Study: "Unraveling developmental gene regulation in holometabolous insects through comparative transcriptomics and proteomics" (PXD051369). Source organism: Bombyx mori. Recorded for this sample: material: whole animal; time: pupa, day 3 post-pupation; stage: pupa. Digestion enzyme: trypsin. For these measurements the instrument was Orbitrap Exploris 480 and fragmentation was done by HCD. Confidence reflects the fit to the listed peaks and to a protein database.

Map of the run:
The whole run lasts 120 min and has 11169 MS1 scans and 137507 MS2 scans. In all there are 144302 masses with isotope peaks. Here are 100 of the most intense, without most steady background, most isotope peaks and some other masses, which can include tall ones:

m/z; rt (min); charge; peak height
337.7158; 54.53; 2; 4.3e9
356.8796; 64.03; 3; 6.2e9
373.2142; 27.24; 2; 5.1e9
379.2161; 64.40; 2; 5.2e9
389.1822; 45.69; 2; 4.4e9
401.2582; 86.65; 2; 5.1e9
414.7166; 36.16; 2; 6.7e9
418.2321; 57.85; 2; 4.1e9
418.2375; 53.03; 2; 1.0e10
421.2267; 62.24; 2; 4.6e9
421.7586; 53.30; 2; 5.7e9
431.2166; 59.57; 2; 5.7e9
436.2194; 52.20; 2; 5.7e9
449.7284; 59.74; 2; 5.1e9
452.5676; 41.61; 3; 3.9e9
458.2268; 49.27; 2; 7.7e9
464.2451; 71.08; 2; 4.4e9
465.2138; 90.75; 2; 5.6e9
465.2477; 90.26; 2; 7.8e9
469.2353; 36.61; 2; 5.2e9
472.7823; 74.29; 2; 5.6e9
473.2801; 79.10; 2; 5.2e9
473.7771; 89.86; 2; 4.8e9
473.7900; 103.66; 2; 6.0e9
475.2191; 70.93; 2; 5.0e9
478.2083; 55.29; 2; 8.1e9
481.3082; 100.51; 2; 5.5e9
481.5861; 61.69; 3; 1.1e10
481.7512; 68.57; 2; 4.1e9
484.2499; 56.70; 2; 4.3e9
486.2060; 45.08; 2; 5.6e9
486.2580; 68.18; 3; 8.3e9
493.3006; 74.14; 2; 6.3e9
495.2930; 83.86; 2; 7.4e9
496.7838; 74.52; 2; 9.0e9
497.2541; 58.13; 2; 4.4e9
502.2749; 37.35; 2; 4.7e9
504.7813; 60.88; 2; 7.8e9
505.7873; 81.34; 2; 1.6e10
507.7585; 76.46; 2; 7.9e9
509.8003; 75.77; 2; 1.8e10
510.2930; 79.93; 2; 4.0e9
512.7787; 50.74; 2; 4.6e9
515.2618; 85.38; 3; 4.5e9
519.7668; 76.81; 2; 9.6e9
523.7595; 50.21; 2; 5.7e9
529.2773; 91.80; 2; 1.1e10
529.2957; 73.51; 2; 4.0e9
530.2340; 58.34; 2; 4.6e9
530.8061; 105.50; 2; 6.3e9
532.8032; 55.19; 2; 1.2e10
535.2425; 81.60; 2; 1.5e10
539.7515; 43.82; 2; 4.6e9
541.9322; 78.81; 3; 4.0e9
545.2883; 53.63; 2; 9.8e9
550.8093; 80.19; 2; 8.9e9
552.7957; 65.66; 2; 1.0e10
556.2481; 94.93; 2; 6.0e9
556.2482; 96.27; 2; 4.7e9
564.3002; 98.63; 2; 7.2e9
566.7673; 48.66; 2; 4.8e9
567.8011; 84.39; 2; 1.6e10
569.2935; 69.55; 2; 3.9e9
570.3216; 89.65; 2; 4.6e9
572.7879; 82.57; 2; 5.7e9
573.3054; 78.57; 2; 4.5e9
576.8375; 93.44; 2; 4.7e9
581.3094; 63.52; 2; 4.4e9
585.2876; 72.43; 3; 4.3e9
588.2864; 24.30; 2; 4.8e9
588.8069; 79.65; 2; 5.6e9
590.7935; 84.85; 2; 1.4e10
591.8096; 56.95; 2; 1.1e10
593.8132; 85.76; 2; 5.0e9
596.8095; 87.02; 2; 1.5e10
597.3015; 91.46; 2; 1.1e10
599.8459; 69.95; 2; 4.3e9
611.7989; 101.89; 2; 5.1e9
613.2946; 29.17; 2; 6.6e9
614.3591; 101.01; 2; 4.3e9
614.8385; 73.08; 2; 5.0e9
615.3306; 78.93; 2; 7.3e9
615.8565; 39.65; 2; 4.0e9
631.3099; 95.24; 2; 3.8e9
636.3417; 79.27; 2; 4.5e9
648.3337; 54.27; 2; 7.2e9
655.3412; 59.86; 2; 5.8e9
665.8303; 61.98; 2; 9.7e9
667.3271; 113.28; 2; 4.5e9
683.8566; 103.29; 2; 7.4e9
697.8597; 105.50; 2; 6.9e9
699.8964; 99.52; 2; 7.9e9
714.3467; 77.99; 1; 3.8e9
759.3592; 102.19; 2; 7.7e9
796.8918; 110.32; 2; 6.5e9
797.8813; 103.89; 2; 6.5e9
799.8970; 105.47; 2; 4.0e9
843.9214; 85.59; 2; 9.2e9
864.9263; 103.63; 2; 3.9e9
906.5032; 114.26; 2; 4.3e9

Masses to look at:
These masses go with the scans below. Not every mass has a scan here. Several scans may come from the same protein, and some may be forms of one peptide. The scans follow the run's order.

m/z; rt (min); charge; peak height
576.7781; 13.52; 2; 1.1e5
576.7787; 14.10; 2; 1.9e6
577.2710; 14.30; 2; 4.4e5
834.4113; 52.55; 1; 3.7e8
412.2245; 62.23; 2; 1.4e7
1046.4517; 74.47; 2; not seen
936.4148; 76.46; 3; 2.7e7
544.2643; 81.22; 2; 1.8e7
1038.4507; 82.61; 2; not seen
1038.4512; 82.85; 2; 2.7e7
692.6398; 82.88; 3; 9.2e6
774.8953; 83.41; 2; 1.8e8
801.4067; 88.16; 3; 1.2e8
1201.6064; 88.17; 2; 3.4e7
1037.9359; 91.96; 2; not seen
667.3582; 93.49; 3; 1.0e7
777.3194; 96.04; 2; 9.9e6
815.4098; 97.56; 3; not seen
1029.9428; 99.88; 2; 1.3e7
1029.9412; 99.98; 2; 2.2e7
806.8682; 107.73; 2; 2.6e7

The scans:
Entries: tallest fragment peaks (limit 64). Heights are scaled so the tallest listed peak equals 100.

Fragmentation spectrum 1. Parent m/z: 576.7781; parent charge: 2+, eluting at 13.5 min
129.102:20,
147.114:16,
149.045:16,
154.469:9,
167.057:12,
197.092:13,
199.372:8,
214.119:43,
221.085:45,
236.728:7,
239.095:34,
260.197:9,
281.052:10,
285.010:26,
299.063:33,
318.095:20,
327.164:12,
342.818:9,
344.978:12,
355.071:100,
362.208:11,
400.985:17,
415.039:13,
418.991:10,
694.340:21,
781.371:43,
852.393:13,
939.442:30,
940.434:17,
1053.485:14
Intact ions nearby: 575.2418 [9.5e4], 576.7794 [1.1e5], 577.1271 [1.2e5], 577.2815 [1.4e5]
Peak assignments:
* 147.114 = y1
* 362.208 = y3
* 694.340 = y7
* 781.371 = y8
* 939.442 = y10
* 1053.485 = y11
* 214.119 = b2
* 129.102 = y1-H2O
* 197.092 = b2-NH3
Proposed sequence: VNSASGTSSSQK
Match confidence: very strong

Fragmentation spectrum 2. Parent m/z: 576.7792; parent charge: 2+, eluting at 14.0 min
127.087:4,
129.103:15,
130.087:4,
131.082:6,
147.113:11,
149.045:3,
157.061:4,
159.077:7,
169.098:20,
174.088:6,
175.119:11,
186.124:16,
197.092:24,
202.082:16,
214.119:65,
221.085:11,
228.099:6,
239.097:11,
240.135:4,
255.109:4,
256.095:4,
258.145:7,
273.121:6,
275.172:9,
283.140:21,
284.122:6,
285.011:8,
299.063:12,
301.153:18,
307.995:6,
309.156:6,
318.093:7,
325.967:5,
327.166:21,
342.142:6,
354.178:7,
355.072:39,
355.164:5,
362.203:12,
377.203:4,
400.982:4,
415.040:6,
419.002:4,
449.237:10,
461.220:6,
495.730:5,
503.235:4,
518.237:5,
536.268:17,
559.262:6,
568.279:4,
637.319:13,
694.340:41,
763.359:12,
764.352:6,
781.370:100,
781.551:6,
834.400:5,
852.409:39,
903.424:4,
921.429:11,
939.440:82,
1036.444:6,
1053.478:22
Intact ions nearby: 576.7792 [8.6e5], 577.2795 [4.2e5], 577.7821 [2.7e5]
The same precursor as scan 1. Shared peaks include that scan's b2, y1, y3, y7, y8, y10 and y11.
Peak assignments:
* 147.113 = y1
* 275.172 = y2
* 362.203 = y3
* 449.237 = y4
* 536.268 = y5
* 637.319 = y6
* 694.340 = y7
* 781.370 = y8
* 852.409 = y9
* 939.440 = y10
* 1053.478 = y11
* 214.119 = b2
* 301.153 = b3
* 129.103 = y1-H2O
* 130.087 = y1-NH3
* 258.145 = y2-NH3
* 763.359 = y8-H2O
* 764.352 = y8-NH3
* 834.400 = y9-H2O
* 921.429 = y10-H2O
* 461.220 = y10-H2O++
* 518.237 = y11-H2O++
* 197.092 = b2-NH3
* 283.140 = b3-H2O
* 284.122 = b3-NH3
* 354.178 = b4-H2O
* 355.164 = b4-NH3
* 186.124 = a2
* 131.082 = internal-SA-CO
* 159.077 = internal-SA
* 174.088 = internal-NS-CO
* 202.082 = internal-NS
* 255.109 = internal-NSA-H2O
* 273.121 = internal-NSA
Proposed sequence: VNSASGTSSSQK
Match confidence: very strong

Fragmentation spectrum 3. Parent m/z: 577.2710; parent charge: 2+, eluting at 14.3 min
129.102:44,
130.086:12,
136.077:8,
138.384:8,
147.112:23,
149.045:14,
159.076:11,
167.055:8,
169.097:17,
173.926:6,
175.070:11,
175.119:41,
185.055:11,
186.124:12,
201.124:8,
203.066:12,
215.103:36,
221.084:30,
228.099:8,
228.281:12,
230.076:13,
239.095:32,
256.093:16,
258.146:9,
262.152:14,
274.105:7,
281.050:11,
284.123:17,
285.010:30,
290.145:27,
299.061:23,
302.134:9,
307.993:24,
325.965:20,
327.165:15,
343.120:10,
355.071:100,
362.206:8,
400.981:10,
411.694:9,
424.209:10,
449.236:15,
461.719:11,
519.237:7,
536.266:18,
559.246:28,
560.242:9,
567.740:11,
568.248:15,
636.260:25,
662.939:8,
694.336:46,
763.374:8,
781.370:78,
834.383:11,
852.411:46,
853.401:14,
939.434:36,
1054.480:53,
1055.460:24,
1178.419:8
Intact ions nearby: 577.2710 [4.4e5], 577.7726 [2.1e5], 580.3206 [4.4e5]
Compared with scan 2, the neutral mass is about 0.98 Da heavier. Recurring here: that scan's y1, y3, y4, y5, y7, y8, y9 and y10. Shifted by that mass: scan 2's b2 to 215.103, b3 to 302.134, y11 to 1054.480.
Peak assignments:
* 147.112 = y1
* 362.206 = y3
* 449.236 = y4
* 536.266 = y5
* 694.336 = y7
* 781.370 = y8
* 852.411 = y9
* 939.434 = y10
* 1054.480 = y11
* 215.103 = b2
* 302.134 = b3
* 129.102 = y1-H2O
* 130.086 = y1-NH3
* 258.146 = y2-NH3
* 519.237 = y5-NH3
* 834.383 = y9-H2O
* 284.123 = b3-H2O
* 256.093 = internal-N[+0.9840]SA-H2O
* 274.105 = internal-N[+0.9840]SA
Proposed sequence: VN[+0.9840]SASGTSSSQK
Match confidence: very strong

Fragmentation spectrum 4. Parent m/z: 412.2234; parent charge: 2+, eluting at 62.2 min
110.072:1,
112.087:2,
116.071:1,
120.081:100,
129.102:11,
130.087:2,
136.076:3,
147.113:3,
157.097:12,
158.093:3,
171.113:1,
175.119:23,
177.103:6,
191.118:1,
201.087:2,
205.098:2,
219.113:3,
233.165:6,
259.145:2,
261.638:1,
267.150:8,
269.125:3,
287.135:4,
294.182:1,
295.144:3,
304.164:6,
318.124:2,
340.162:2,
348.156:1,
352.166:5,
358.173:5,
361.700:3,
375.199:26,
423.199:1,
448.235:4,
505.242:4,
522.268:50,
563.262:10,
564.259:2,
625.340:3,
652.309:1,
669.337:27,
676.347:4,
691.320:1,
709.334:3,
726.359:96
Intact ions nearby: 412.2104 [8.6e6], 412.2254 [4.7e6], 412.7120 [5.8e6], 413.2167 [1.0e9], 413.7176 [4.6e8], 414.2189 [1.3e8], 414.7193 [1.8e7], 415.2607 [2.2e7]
Peak assignments:
* 147.113 = y1
* 294.182 = y2
* 625.340 = y5
* 361.700 = y6++
* 129.102 = y1-H2O
* 130.087 = y1-NH3
* 304.164 = y5-H2O++
* 171.113 = a2
* 120.081 = immonium F
Proposed sequence: TPSMLFK
Match confidence: strong
Likely interfering peptide: VGFFAER, charge 2, m/z 413.22; its peaks: b2 157.097, y1 175.119, y3 375.199, b5 522.268, y5 669.337, y6 726.359

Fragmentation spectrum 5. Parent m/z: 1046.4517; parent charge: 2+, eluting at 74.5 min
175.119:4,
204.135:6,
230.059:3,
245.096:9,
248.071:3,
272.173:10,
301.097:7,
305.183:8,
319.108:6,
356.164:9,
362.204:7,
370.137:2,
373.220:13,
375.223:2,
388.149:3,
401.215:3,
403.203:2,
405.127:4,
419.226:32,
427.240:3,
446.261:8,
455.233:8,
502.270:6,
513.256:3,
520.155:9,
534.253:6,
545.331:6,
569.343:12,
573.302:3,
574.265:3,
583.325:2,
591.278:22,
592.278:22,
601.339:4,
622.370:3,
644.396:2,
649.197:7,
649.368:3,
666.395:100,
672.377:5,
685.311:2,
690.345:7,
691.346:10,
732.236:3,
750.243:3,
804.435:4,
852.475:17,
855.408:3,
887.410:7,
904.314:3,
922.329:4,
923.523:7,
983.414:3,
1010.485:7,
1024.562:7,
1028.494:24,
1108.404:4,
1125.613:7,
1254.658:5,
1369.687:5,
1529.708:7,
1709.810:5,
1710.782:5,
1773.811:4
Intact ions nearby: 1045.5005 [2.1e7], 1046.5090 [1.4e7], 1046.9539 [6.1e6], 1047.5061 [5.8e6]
Peak assignments:
* 175.119 = y1
* 272.173 = y2
* 373.220 = y3
* 569.343 = y5
* 666.395 = y6
* 852.475 = y7
* 923.523 = y8
* 1024.562 = y9
* 1125.613 = y10
* 1254.658 = y11
* 1369.687 = y12
* 1529.708 = y13
* 1773.811 = y15
* 887.410 = y15++
* 248.071 = b2
* 319.108 = b3
* 649.368 = y6-NH3
* 1709.810 = y15-CH4SO
* 855.408 = y15-CH4SO++
* 230.059 = b2-H2O
* 301.097 = b3-H2O
* 245.096 = internal-PM[+15.9949]
* 405.127 = internal-PM[+15.9949]C[+57.0215]
* 520.155 = internal-PM[+15.9949]C[+57.0215]D
* 649.197 = internal-PM[+15.9949]C[+57.0215]DE
* 750.243 = internal-PM[+15.9949]C[+57.0215]DET
Proposed sequence: C[+57.0215]SAPM[+15.9949]C[+57.0215]DETTAWPPVTPR
Match confidence: very strong

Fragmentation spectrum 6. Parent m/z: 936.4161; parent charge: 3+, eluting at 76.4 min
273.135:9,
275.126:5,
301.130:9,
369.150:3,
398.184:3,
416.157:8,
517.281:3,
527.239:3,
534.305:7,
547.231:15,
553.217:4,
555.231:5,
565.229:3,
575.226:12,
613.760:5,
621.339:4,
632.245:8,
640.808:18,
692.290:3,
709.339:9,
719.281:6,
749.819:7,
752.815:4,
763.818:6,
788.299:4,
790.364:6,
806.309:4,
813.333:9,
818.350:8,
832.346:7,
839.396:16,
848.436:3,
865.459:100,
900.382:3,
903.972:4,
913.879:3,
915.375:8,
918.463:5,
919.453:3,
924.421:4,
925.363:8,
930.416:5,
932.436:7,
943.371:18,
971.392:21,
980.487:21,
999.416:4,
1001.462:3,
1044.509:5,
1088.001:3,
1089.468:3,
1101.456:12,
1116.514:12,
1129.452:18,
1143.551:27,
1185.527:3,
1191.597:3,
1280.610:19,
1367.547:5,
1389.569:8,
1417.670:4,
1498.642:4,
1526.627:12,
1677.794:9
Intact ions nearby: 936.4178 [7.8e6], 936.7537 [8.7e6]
Peak assignments: -
Proposed sequence: unidentified

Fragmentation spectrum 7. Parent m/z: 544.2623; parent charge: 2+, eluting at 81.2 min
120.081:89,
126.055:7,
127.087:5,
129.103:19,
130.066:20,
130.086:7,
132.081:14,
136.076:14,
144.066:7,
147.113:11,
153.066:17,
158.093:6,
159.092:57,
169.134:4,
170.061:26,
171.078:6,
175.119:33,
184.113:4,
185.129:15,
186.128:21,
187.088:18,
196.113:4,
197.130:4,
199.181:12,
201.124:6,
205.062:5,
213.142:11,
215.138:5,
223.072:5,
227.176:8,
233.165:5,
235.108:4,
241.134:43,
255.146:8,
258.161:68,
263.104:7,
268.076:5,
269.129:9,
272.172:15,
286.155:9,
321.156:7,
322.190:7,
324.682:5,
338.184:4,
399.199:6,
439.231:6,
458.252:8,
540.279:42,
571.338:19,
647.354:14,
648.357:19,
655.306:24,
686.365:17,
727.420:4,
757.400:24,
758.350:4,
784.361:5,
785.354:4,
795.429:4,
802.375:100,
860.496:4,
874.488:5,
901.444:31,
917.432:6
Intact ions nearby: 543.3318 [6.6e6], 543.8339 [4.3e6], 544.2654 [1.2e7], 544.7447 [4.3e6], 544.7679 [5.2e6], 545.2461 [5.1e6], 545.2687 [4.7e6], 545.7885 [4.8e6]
Peak assignments:
* 175.119 = y1
* 338.184 = y2
* 439.231 = y3
* 540.279 = y4
* 655.306 = y5
* 802.375 = y6
* 901.444 = y7
* 286.155 = b2
* 158.093 = y1-NH3
* 321.156 = y2-NH3
* 784.361 = y6-H2O
* 785.354 = y6-NH3
* 258.161 = a2
* 235.108 = internal-FD-CO
* 263.104 = internal-FD
* 120.081 = immonium F
* 136.076 = immonium Y
* 159.092 = immonium W
Proposed sequence: WVFDTTYR
Match confidence: very strong

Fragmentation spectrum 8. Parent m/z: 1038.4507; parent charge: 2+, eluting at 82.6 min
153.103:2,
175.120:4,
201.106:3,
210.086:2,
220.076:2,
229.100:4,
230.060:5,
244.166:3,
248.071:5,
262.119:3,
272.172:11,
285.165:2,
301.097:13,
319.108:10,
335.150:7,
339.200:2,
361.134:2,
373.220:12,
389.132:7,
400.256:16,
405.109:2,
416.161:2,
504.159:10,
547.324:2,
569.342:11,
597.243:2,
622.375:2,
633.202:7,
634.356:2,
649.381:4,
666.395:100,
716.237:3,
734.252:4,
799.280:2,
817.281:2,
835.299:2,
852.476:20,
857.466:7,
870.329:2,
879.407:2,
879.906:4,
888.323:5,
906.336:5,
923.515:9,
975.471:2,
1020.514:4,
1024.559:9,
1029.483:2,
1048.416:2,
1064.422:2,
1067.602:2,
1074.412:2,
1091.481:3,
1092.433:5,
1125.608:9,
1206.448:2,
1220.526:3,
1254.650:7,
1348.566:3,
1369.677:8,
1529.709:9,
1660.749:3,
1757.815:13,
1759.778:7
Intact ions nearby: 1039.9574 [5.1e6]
Relative to scan 5, this peptide measures about 16.00 Da lighter. The peaks in common include scan 5's y6, y7, y8, y9, y10, y11, y12 and y13. Moved by the same mass, divided by the ion's charge: that scan's y15 to 1757.815, y15++ to 879.407.
Peak assignments:
* 175.120 = y1
* 272.172 = y2
* 373.220 = y3
* 569.342 = y5
* 666.395 = y6
* 852.476 = y7
* 923.515 = y8
* 1024.559 = y9
* 1125.608 = y10
* 1254.650 = y11
* 1369.677 = y12
* 1529.709 = y13
* 1660.749 = y14
* 1757.815 = y15
* 879.407 = y15++
* 248.071 = b2
* 319.108 = b3
* 416.161 = b4
* 230.060 = b2-H2O
* 301.097 = b3-H2O
* 220.076 = a2
* 201.106 = internal-PM-CO
* 229.100 = internal-PM
* 389.132 = internal-PMC[+57.0215]
* 405.109 = internal-C[+57.0215]DE
* 504.159 = internal-PMC[+57.0215]D
* 633.202 = internal-PMC[+57.0215]DE
* 734.252 = internal-PMC[+57.0215]DET
* 879.906 = y15++ isotope
Proposed sequence: C[+57.0215]SAPMC[+57.0215]DETTAWPPVTPR
Match confidence: very strong

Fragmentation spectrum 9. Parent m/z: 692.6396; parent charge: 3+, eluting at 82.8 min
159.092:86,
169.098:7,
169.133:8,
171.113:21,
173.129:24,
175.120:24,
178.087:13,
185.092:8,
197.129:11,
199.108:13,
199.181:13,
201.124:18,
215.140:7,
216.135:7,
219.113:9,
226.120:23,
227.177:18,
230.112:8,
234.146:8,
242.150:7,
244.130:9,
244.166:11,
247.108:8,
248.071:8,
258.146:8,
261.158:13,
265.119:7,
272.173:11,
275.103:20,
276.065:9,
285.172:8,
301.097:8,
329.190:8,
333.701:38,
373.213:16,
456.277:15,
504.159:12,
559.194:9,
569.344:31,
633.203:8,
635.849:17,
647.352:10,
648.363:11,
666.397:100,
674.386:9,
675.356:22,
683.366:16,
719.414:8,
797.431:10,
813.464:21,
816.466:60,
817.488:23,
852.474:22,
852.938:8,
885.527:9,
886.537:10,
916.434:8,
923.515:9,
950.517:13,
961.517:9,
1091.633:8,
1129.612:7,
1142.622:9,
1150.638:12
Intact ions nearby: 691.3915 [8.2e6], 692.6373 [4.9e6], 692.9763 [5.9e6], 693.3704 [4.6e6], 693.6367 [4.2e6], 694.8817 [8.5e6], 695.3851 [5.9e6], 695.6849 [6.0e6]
The same neutral mass as scan 8, in a different charge state and at about the same time. Shared peaks include that scan's b2, y1, y2, y5, y6, y7 and y8.
Peak assignments:
* 175.120 = y1
* 272.173 = y2
* 569.344 = y5
* 285.172 = y5++
* 666.397 = y6
* 333.701 = y6++
* 852.474 = y7
* 923.515 = y8
* 248.071 = b2
* 301.097 = b3-H2O
* 504.159 = internal-PMC[+57.0215]D
* 633.203 = internal-PMC[+57.0215]DE
* 159.092 = immonium W
Proposed sequence: C[+57.0215]SAPMC[+57.0215]DETTAWPPVTPR
Match confidence: strong

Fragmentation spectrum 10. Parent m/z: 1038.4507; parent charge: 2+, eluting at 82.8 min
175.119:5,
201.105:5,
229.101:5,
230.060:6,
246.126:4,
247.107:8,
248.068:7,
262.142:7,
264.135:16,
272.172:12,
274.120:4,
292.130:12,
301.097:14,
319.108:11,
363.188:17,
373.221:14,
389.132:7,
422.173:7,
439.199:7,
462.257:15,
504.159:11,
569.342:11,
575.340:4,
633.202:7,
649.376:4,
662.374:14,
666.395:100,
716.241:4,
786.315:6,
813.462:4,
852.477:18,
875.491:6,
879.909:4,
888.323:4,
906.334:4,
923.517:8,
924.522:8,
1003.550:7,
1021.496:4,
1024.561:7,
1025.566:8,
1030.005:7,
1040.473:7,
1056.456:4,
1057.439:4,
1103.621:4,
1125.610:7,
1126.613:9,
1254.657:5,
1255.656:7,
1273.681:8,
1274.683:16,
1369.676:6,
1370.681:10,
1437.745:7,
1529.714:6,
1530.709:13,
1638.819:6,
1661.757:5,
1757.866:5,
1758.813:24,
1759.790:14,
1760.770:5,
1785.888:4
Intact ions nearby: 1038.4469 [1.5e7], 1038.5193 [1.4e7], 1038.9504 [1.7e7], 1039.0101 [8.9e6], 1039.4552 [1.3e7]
The same precursor as scan 8 and at about the same time. The peaks in common include that scan's y6, y7, y8, y9, y10, y11, y12 and y13.
Peak assignments:
* 175.119 = y1
* 272.172 = y2
* 373.221 = y3
* 569.342 = y5
* 666.395 = y6
* 852.477 = y7
* 923.517 = y8
* 1024.561 = y9
* 1125.610 = y10
* 1254.657 = y11
* 1369.676 = y12
* 1529.714 = y13
* 248.068 = b2
* 319.108 = b3
* 230.060 = b2-H2O
* 301.097 = b3-H2O
* 389.132 = internal-PMC[+57.0215]
* 504.159 = internal-PMC[+57.0215]D
* 633.202 = internal-PMC[+57.0215]DE
* 924.522 = y8 isotope
* 1025.566 = y9 isotope
* 1126.613 = y10 isotope
Proposed sequence: C[+57.0215]SAPMC[+57.0215]DETTAWPPVTPR
Match confidence: very strong
Likely interfering peptide: QYFSNYGNVQNVSIVTDK, charge 2, m/z 1038.51; its peaks: y2 262.142, b2 292.130, y3 363.188, b3 439.199, y4 462.257, y5 575.340, y6 662.374, y8 875.491, y9 1003.550, y12 1273.681

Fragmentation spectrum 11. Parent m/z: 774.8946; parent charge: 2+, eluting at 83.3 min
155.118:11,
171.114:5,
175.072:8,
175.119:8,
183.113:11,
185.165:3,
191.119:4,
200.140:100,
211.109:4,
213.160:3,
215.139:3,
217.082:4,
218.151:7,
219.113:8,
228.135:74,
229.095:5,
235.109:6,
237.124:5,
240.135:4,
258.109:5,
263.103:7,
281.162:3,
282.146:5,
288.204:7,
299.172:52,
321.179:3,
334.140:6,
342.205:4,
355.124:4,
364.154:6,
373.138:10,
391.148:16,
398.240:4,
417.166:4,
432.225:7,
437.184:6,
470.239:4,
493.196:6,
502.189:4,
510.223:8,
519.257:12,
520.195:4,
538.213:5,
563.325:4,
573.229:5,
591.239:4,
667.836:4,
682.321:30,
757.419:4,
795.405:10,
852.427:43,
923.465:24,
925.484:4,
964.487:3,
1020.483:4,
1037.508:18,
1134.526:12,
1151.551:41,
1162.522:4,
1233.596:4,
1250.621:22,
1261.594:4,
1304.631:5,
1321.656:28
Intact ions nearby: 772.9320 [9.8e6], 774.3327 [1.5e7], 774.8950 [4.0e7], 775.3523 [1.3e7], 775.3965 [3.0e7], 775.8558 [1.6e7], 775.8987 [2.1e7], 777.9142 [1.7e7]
Peak assignments: -
Proposed sequence: unassigned

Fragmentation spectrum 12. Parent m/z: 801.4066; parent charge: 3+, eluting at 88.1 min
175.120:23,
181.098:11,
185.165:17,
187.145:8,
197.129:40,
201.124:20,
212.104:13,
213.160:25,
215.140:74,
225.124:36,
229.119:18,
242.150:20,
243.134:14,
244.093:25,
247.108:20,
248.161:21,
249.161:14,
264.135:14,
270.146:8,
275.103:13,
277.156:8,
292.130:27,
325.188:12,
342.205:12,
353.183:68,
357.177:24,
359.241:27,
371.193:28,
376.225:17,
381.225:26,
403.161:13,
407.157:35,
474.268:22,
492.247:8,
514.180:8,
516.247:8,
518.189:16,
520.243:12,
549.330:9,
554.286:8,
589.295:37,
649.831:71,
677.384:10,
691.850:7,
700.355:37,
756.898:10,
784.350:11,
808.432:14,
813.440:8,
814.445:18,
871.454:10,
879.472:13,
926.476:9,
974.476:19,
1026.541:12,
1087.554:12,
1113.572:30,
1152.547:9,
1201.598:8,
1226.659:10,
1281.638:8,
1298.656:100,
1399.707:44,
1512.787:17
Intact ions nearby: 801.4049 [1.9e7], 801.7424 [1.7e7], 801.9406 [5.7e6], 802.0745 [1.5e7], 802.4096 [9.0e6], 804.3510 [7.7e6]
Peak assignments:
* 248.161 = y2
* 549.330 = y5
* 677.384 = y6
* 814.445 = y7
* 974.476 = y8
* 1087.554 = y9
* 1298.656 = y11
* 649.831 = y11++
* 1399.707 = y12
* 700.355 = y12++
* 1512.787 = y13
* 756.898 = y13++
* 813.440 = y14++
* 243.134 = b2
* 371.193 = b3
* 1281.638 = y11-NH3
* 926.476 = y16-NH3++
* 225.124 = b2-H2O
* 353.183 = b3-H2O
* 516.247 = b4-H2O
* 215.140 = a2
* 201.124 = internal-SL
* 212.104 = internal-PN
* 229.119 = internal-DI
* 242.150 = internal-LQ
* 244.093 = internal-QD
* 264.135 = internal-QY-CO
* 292.130 = internal-QY
* 325.188 = internal-PNL
* 342.205 = internal-DII
* 357.177 = internal-QDI
* 407.157 = internal-YQD
* 520.243 = internal-YQDI
Proposed sequence: ELQYQDIITPNLC[+57.0215]HQTSLTK
Match confidence: very strong
Likely interfering peptide: VLYISFAGQELPHK, charge 2, m/z 801.44; its peaks: b2 213.160, b3 376.225, y3 381.225, y7 808.432, y8 879.472, y9 1026.541, y10 1113.572, y11 1226.659

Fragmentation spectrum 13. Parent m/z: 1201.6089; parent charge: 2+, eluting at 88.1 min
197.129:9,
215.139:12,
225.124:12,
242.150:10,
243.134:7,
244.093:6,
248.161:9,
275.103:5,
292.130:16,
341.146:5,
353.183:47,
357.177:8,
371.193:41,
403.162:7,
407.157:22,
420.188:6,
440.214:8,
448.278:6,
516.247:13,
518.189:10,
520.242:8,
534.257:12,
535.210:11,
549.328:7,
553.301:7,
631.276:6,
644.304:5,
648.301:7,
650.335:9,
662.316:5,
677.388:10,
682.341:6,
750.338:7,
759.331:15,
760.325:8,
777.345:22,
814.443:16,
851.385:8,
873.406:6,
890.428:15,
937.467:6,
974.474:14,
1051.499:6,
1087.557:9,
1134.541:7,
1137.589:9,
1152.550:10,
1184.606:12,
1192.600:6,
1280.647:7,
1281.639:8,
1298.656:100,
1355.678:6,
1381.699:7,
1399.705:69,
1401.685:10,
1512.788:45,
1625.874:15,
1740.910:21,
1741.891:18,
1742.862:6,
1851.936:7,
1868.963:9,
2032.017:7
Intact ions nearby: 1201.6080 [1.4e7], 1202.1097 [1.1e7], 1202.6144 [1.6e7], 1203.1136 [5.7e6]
The same neutral mass as scan 12, in a different charge state and at about the same time. Recurring here: scan 12's y5, y6, y7, y8, y9, y11, y12 and y13.
Peak assignments:
* 248.161 = y2
* 448.278 = y4
* 549.328 = y5
* 677.388 = y6
* 814.443 = y7
* 974.474 = y8
* 1087.557 = y9
* 1298.656 = y11
* 1399.705 = y12
* 1512.788 = y13
* 1625.874 = y14
* 1740.910 = y15
* 1868.963 = y16
* 2032.017 = y17
* 243.134 = b2
* 371.193 = b3
* 534.257 = b4
* 662.316 = b5
* 777.345 = b6
* 890.428 = b7
* 1280.647 = y11-H2O
* 1281.639 = y11-NH3
* 1381.699 = y12-H2O
* 1851.936 = y16-NH3
* 225.124 = b2-H2O
* 353.183 = b3-H2O
* 516.247 = b4-H2O
* 644.304 = b5-H2O
* 759.331 = b6-H2O
* 873.406 = b7-NH3
* 215.139 = a2
* 1192.600 = p-H2O++
* 242.150 = internal-LQ
* 244.093 = internal-QD
* 292.130 = internal-QY
* 357.177 = internal-QDI
* 407.157 = internal-YQD
* 420.188 = internal-QYQ
* 520.242 = internal-YQDI
* 750.338 = internal-PNLC[+57.0215]HQ
Proposed sequence: ELQYQDIITPNLC[+57.0215]HQTSLTK
Match confidence: very strong

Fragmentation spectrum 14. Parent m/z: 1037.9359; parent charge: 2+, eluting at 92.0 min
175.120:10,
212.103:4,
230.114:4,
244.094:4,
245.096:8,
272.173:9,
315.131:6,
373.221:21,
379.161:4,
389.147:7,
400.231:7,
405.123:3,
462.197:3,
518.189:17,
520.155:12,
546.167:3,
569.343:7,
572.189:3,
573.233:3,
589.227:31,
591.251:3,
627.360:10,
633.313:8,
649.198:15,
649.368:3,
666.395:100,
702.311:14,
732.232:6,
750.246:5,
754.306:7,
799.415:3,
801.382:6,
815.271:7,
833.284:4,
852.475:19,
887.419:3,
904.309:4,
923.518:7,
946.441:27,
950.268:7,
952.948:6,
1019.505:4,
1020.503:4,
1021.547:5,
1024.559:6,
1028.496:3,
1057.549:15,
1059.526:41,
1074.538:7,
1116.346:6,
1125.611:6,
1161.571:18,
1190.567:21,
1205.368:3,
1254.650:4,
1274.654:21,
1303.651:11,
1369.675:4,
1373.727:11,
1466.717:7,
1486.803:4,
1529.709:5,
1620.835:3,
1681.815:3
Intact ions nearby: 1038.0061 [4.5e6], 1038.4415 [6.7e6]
Compared with scan 5, the neutral mass is about 17.03 Da lighter. The peaks in common include that scan's y6, y7, y8, y9, y10, y11, y12 and y13.
Peak assignments:
* 175.120 = y1
* 272.173 = y2
* 373.221 = y3
* 569.343 = y5
* 666.395 = y6
* 852.475 = y7
* 923.518 = y8
* 1024.559 = y9
* 1125.611 = y10
* 1254.650 = y11
* 1369.675 = y12
* 1529.709 = y13
* 546.167 = b5
* 950.268 = b8
* 649.368 = y6-NH3
* 520.155 = internal-PM[+15.9949]C[+57.0215]D
* 649.198 = internal-PM[+15.9949]C[+57.0215]DE
* 750.246 = internal-PM[+15.9949]C[+57.0215]DET
Proposed sequence: C[+39.9949]SAPM[+15.9949]C[+57.0215]DETTAWPPVTPR
Match confidence: moderate

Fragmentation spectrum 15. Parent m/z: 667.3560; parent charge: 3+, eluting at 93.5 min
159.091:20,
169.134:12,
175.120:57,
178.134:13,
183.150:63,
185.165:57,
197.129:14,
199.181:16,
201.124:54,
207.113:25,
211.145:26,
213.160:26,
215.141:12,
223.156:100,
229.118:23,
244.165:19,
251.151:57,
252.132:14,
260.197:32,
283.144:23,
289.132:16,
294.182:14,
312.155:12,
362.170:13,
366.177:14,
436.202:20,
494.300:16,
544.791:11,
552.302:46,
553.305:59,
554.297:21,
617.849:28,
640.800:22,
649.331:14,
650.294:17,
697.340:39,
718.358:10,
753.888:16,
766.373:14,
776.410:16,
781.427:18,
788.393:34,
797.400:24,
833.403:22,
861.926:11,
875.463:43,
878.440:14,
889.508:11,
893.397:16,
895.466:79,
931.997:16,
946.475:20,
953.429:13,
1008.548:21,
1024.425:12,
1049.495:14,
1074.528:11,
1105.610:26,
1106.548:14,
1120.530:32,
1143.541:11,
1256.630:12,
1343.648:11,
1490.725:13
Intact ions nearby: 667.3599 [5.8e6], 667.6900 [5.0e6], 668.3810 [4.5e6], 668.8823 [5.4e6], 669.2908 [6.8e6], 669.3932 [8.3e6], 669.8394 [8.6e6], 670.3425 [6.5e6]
Peak assignments:
* 260.197 = y2
* 494.300 = y4
* 617.849 = y10++
* 875.463 = y15++
* 931.997 = y16++
* 251.151 = b2
* 366.177 = b3
* 766.373 = b7
* 640.800 = b11++
* 697.340 = b12++
* 753.888 = b13++
* 797.400 = b14++
* 788.393 = b14-H2O++
* 861.926 = b15-H2O++
* 223.156 = a2
Proposed sequence: HIDLTADDRENLISFIK
Match confidence: very strong

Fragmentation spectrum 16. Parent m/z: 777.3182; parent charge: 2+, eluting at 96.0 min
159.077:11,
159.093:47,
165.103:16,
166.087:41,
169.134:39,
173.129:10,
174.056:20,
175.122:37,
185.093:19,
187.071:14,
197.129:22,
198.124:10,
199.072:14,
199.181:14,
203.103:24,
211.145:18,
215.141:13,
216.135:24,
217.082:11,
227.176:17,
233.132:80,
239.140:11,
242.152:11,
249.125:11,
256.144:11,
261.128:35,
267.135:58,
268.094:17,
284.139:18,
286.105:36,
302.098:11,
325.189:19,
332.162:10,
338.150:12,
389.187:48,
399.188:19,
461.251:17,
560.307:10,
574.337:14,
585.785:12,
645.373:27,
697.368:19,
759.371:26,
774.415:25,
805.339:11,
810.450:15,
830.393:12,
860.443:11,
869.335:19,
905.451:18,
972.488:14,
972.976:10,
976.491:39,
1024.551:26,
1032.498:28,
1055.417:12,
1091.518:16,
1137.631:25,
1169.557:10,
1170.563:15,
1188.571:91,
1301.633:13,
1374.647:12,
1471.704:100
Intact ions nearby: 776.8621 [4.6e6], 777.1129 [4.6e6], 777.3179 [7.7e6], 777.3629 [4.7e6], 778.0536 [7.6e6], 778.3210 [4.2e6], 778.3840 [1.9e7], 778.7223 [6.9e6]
Peak assignments:
* 166.087 = y1
* 267.135 = y2
* 187.071 = b2
* 302.098 = b3
* 869.335 = b7
* 1055.417 = b8
* 249.125 = y2-H2O
* 805.339 = b7-CH4SO
* 159.077 = a2
* 159.093 = immonium W
Proposed sequence: ADDEM[+15.9949]KYWMTTF
Match confidence: strong

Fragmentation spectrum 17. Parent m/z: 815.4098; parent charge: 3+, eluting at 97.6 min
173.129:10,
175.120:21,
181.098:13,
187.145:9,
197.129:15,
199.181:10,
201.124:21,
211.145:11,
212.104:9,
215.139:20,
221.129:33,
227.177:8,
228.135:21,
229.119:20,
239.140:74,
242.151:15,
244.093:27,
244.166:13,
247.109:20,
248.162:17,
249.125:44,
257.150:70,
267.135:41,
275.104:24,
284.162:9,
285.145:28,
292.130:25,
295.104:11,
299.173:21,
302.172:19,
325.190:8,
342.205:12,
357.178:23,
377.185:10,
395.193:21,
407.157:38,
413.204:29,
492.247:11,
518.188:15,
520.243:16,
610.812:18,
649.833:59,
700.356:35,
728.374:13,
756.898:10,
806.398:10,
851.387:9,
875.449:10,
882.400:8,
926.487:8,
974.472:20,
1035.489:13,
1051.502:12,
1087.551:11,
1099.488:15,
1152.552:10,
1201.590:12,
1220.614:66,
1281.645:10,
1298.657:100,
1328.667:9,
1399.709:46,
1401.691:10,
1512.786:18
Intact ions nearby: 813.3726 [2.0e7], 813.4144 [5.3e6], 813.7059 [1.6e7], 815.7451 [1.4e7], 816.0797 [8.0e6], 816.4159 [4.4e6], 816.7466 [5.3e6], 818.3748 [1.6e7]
Peak assignments:
* 248.162 = y2
* 974.472 = y8
* 1087.551 = y9
* 1298.657 = y11
* 649.833 = y11++
* 1399.709 = y12
* 700.356 = y12++
* 1512.786 = y13
* 756.898 = y13++
* 285.145 = b2
* 413.204 = b3
* 267.135 = b2-H2O
* 395.193 = b3-H2O
* 257.150 = a2
* 284.162 = internal-TSL-H2O
* 302.172 = internal-TSL
* 325.190 = internal-PNL
* 342.205 = internal-DII
* 357.178 = internal-QDI
* 407.157 = internal-YQD
* 520.243 = internal-YQDI
Proposed sequence: [+42.0106]-ELQYQDIITPNLC[+57.0215]HQTSLTK
Match confidence: very weak

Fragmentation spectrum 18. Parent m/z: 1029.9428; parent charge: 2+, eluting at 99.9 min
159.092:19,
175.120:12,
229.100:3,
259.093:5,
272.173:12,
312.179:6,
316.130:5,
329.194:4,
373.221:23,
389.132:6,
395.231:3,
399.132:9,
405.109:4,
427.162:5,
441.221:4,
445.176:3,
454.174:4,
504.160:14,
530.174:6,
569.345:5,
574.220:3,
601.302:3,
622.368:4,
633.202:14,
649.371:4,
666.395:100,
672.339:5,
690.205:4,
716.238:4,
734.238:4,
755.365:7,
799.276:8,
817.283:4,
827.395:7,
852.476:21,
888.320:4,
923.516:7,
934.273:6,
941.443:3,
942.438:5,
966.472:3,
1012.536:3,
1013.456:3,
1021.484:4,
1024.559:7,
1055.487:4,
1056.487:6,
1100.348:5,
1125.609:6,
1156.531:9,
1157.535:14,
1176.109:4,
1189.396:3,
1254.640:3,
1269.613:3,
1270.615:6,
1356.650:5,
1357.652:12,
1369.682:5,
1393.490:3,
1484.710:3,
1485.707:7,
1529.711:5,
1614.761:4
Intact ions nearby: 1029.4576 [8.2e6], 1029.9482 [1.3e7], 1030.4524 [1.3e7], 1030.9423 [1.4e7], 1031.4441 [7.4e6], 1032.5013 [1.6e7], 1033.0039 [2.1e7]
Against scan 8, this peptide measures about 17.02 Da lighter. Shared peaks include that scan's y6, y7, y8, y9, y10, y11, y12 and y13.
Peak assignments:
* 175.120 = y1
* 272.173 = y2
* 373.221 = y3
* 569.345 = y5
* 666.395 = y6
* 852.476 = y7
* 923.516 = y8
* 1024.559 = y9
* 1125.609 = y10
* 1254.640 = y11
* 1369.682 = y12
* 1529.711 = y13
* 399.132 = b4
* 530.174 = b5
* 690.205 = b6
* 934.273 = b8
* 1393.490 = b12
* 649.371 = y6-NH3
* 1189.396 = b11-H2O
* 229.100 = internal-PM
* 389.132 = internal-PMC[+57.0215]
* 395.231 = internal-PPVT
* 405.109 = internal-C[+57.0215]DE
* 504.160 = internal-PMC[+57.0215]D
* 633.202 = internal-PMC[+57.0215]DE
* 159.092 = immonium W
Proposed sequence: C[+39.9949]SAPMC[+57.0215]DETTAWPPVTPR
Match confidence: moderate

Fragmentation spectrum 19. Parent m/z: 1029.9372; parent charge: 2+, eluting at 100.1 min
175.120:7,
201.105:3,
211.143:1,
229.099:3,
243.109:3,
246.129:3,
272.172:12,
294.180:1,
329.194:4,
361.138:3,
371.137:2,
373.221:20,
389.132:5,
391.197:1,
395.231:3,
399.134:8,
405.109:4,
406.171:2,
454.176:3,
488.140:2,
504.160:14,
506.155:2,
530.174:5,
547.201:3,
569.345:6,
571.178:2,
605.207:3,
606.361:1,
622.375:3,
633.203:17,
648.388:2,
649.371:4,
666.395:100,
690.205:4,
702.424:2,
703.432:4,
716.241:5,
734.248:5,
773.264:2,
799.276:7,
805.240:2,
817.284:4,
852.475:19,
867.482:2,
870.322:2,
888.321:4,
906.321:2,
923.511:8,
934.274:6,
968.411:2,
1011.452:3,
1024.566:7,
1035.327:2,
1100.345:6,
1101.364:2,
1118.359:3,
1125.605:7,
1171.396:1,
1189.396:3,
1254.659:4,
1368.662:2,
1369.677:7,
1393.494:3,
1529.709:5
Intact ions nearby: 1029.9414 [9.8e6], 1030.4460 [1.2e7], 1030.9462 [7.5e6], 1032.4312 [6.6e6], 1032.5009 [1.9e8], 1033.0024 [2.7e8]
Against scan 8, the neutral mass is about 17.03 Da lighter. Recurring here: that scan's y6, y7, y8, y9, y10, y11, y12 and y13. Shifted by that mass: scan 8's b4 to 399.134.
Peak assignments:
* 175.120 = y1
* 272.172 = y2
* 373.221 = y3
* 569.345 = y5
* 666.395 = y6
* 852.475 = y7
* 923.511 = y8
* 1024.566 = y9
* 1125.605 = y10
* 1254.659 = y11
* 1369.677 = y12
* 1529.709 = y13
* 399.134 = b4
* 530.174 = b5
* 690.205 = b6
* 805.240 = b7
* 934.274 = b8
* 1035.327 = b9
* 1393.494 = b12
* 648.388 = y6-H2O
* 649.371 = y6-NH3
* 1118.359 = b10-H2O
* 1189.396 = b11-H2O
* 371.137 = a4
* 201.105 = internal-PM-CO
* 229.099 = internal-PM
* 294.180 = internal-PPV
* 389.132 = internal-PMC[+57.0215]
* 395.231 = internal-PPVT
* 405.109 = internal-C[+57.0215]DE
* 504.160 = internal-PMC[+57.0215]D
* 506.155 = internal-C[+57.0215]DET
* 633.203 = internal-PMC[+57.0215]DE
* 734.248 = internal-PMC[+57.0215]DET
Proposed sequence: C[+39.9949]SAPMC[+57.0215]DETTAWPPVTPR
Match confidence: moderate

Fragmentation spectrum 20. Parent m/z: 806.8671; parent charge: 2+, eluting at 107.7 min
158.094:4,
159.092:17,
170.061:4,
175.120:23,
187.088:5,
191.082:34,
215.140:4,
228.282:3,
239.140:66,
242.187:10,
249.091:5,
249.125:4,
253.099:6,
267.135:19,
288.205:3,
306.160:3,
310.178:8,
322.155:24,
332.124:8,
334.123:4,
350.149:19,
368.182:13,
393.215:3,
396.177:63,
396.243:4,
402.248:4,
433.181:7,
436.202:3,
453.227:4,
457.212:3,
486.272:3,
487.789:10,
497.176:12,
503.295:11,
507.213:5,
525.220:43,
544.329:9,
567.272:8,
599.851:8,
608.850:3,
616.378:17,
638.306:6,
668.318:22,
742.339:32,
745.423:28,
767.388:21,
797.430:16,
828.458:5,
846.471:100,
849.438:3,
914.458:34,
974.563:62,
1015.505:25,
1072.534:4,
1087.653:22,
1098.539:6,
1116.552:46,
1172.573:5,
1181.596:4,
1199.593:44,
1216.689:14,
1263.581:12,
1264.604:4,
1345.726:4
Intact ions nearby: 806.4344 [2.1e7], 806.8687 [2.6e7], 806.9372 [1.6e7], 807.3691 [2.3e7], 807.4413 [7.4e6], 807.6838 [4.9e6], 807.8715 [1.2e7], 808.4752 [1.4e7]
Peak assignments:
* 175.120 = y1
* 306.160 = y2
* 453.227 = y3
* 567.272 = y4
* 668.318 = y5
* 767.388 = y6
* 914.458 = y7
* 1015.505 = y8
* 1116.552 = y9
* 1263.581 = y10
* 350.149 = b2
* 158.094 = y1-NH3
* 436.202 = y3-NH3
* 1098.539 = y9-H2O
* 1199.593 = y10-CH4SO
* 322.155 = a2
* 159.092 = immonium W
Proposed sequence: YWM[+15.9949]TTFVTNFMR
Match confidence: very strong

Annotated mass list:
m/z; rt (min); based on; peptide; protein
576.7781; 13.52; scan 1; VNSASGTSSSQK; JHE
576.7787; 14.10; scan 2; VNSASGTSSSQK; JHE
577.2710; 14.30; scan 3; VN[+0.9840]SASGTSSSQK; JHE
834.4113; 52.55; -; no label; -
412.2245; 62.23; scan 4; TPSMLFK; Uncharacterized protein (A0A8R2AP98)
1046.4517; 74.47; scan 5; C[+57.0215]SAPM[+15.9949]C[+57.0215]DETTAWPPVTPR; JHE
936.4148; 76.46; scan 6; no label; -
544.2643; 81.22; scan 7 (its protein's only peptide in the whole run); WVFDTTYR; Major facilitator superfamily (MFS) profile domain-containing protein (A0A8R2R3Z8) (rests on one peptide)
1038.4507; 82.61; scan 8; C[+57.0215]SAPMC[+57.0215]DETTAWPPVTPR; JHE
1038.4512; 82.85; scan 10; C[+57.0215]SAPMC[+57.0215]DETTAWPPVTPR; JHE
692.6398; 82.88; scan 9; C[+57.0215]SAPMC[+57.0215]DETTAWPPVTPR; JHE
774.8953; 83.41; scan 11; no label; -
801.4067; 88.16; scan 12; ELQYQDIITPNLC[+57.0215]HQTSLTK; JHE
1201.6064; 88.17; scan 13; ELQYQDIITPNLC[+57.0215]HQTSLTK; JHE
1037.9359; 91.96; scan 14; C[+39.9949]SAPM[+15.9949]C[+57.0215]DETTAWPPVTPR (uncertain); JHE, if the peptide is right
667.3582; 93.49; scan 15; HIDLTADDRENLISFIK; Uncharacterized protein (A0A8R2AP98)
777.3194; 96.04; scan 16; ADDEM[+15.9949]KYWMTTF; JHE
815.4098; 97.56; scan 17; [+42.0106]-ELQYQDIITPNLC[+57.0215]HQTSLTK (only a guess); JHE, if the peptide is right
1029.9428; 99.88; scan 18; C[+39.9949]SAPMC[+57.0215]DETTAWPPVTPR (uncertain); JHE, if the peptide is right
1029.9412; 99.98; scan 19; C[+39.9949]SAPMC[+57.0215]DETTAWPPVTPR (uncertain); JHE, if the peptide is right
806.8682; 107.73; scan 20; YWM[+15.9949]TTFVTNFMR; JHE

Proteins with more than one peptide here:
- Scans 1, 2, 3, 5, 8, 9, 10, 12, 13, 16 and 20: 5 peptides of Carboxylic ester hydrolase (JHE, Q8WSJ5). These scans cover residues 482-549 of its 570 residues. Scans 14, 17, 18 and 19 may belong here too.
- Scans 4 and 15: 2 peptides of Uncharacterized protein (A0A8R2AP98). These scans cover residues 296-302 and 501-517 of its 852 residues.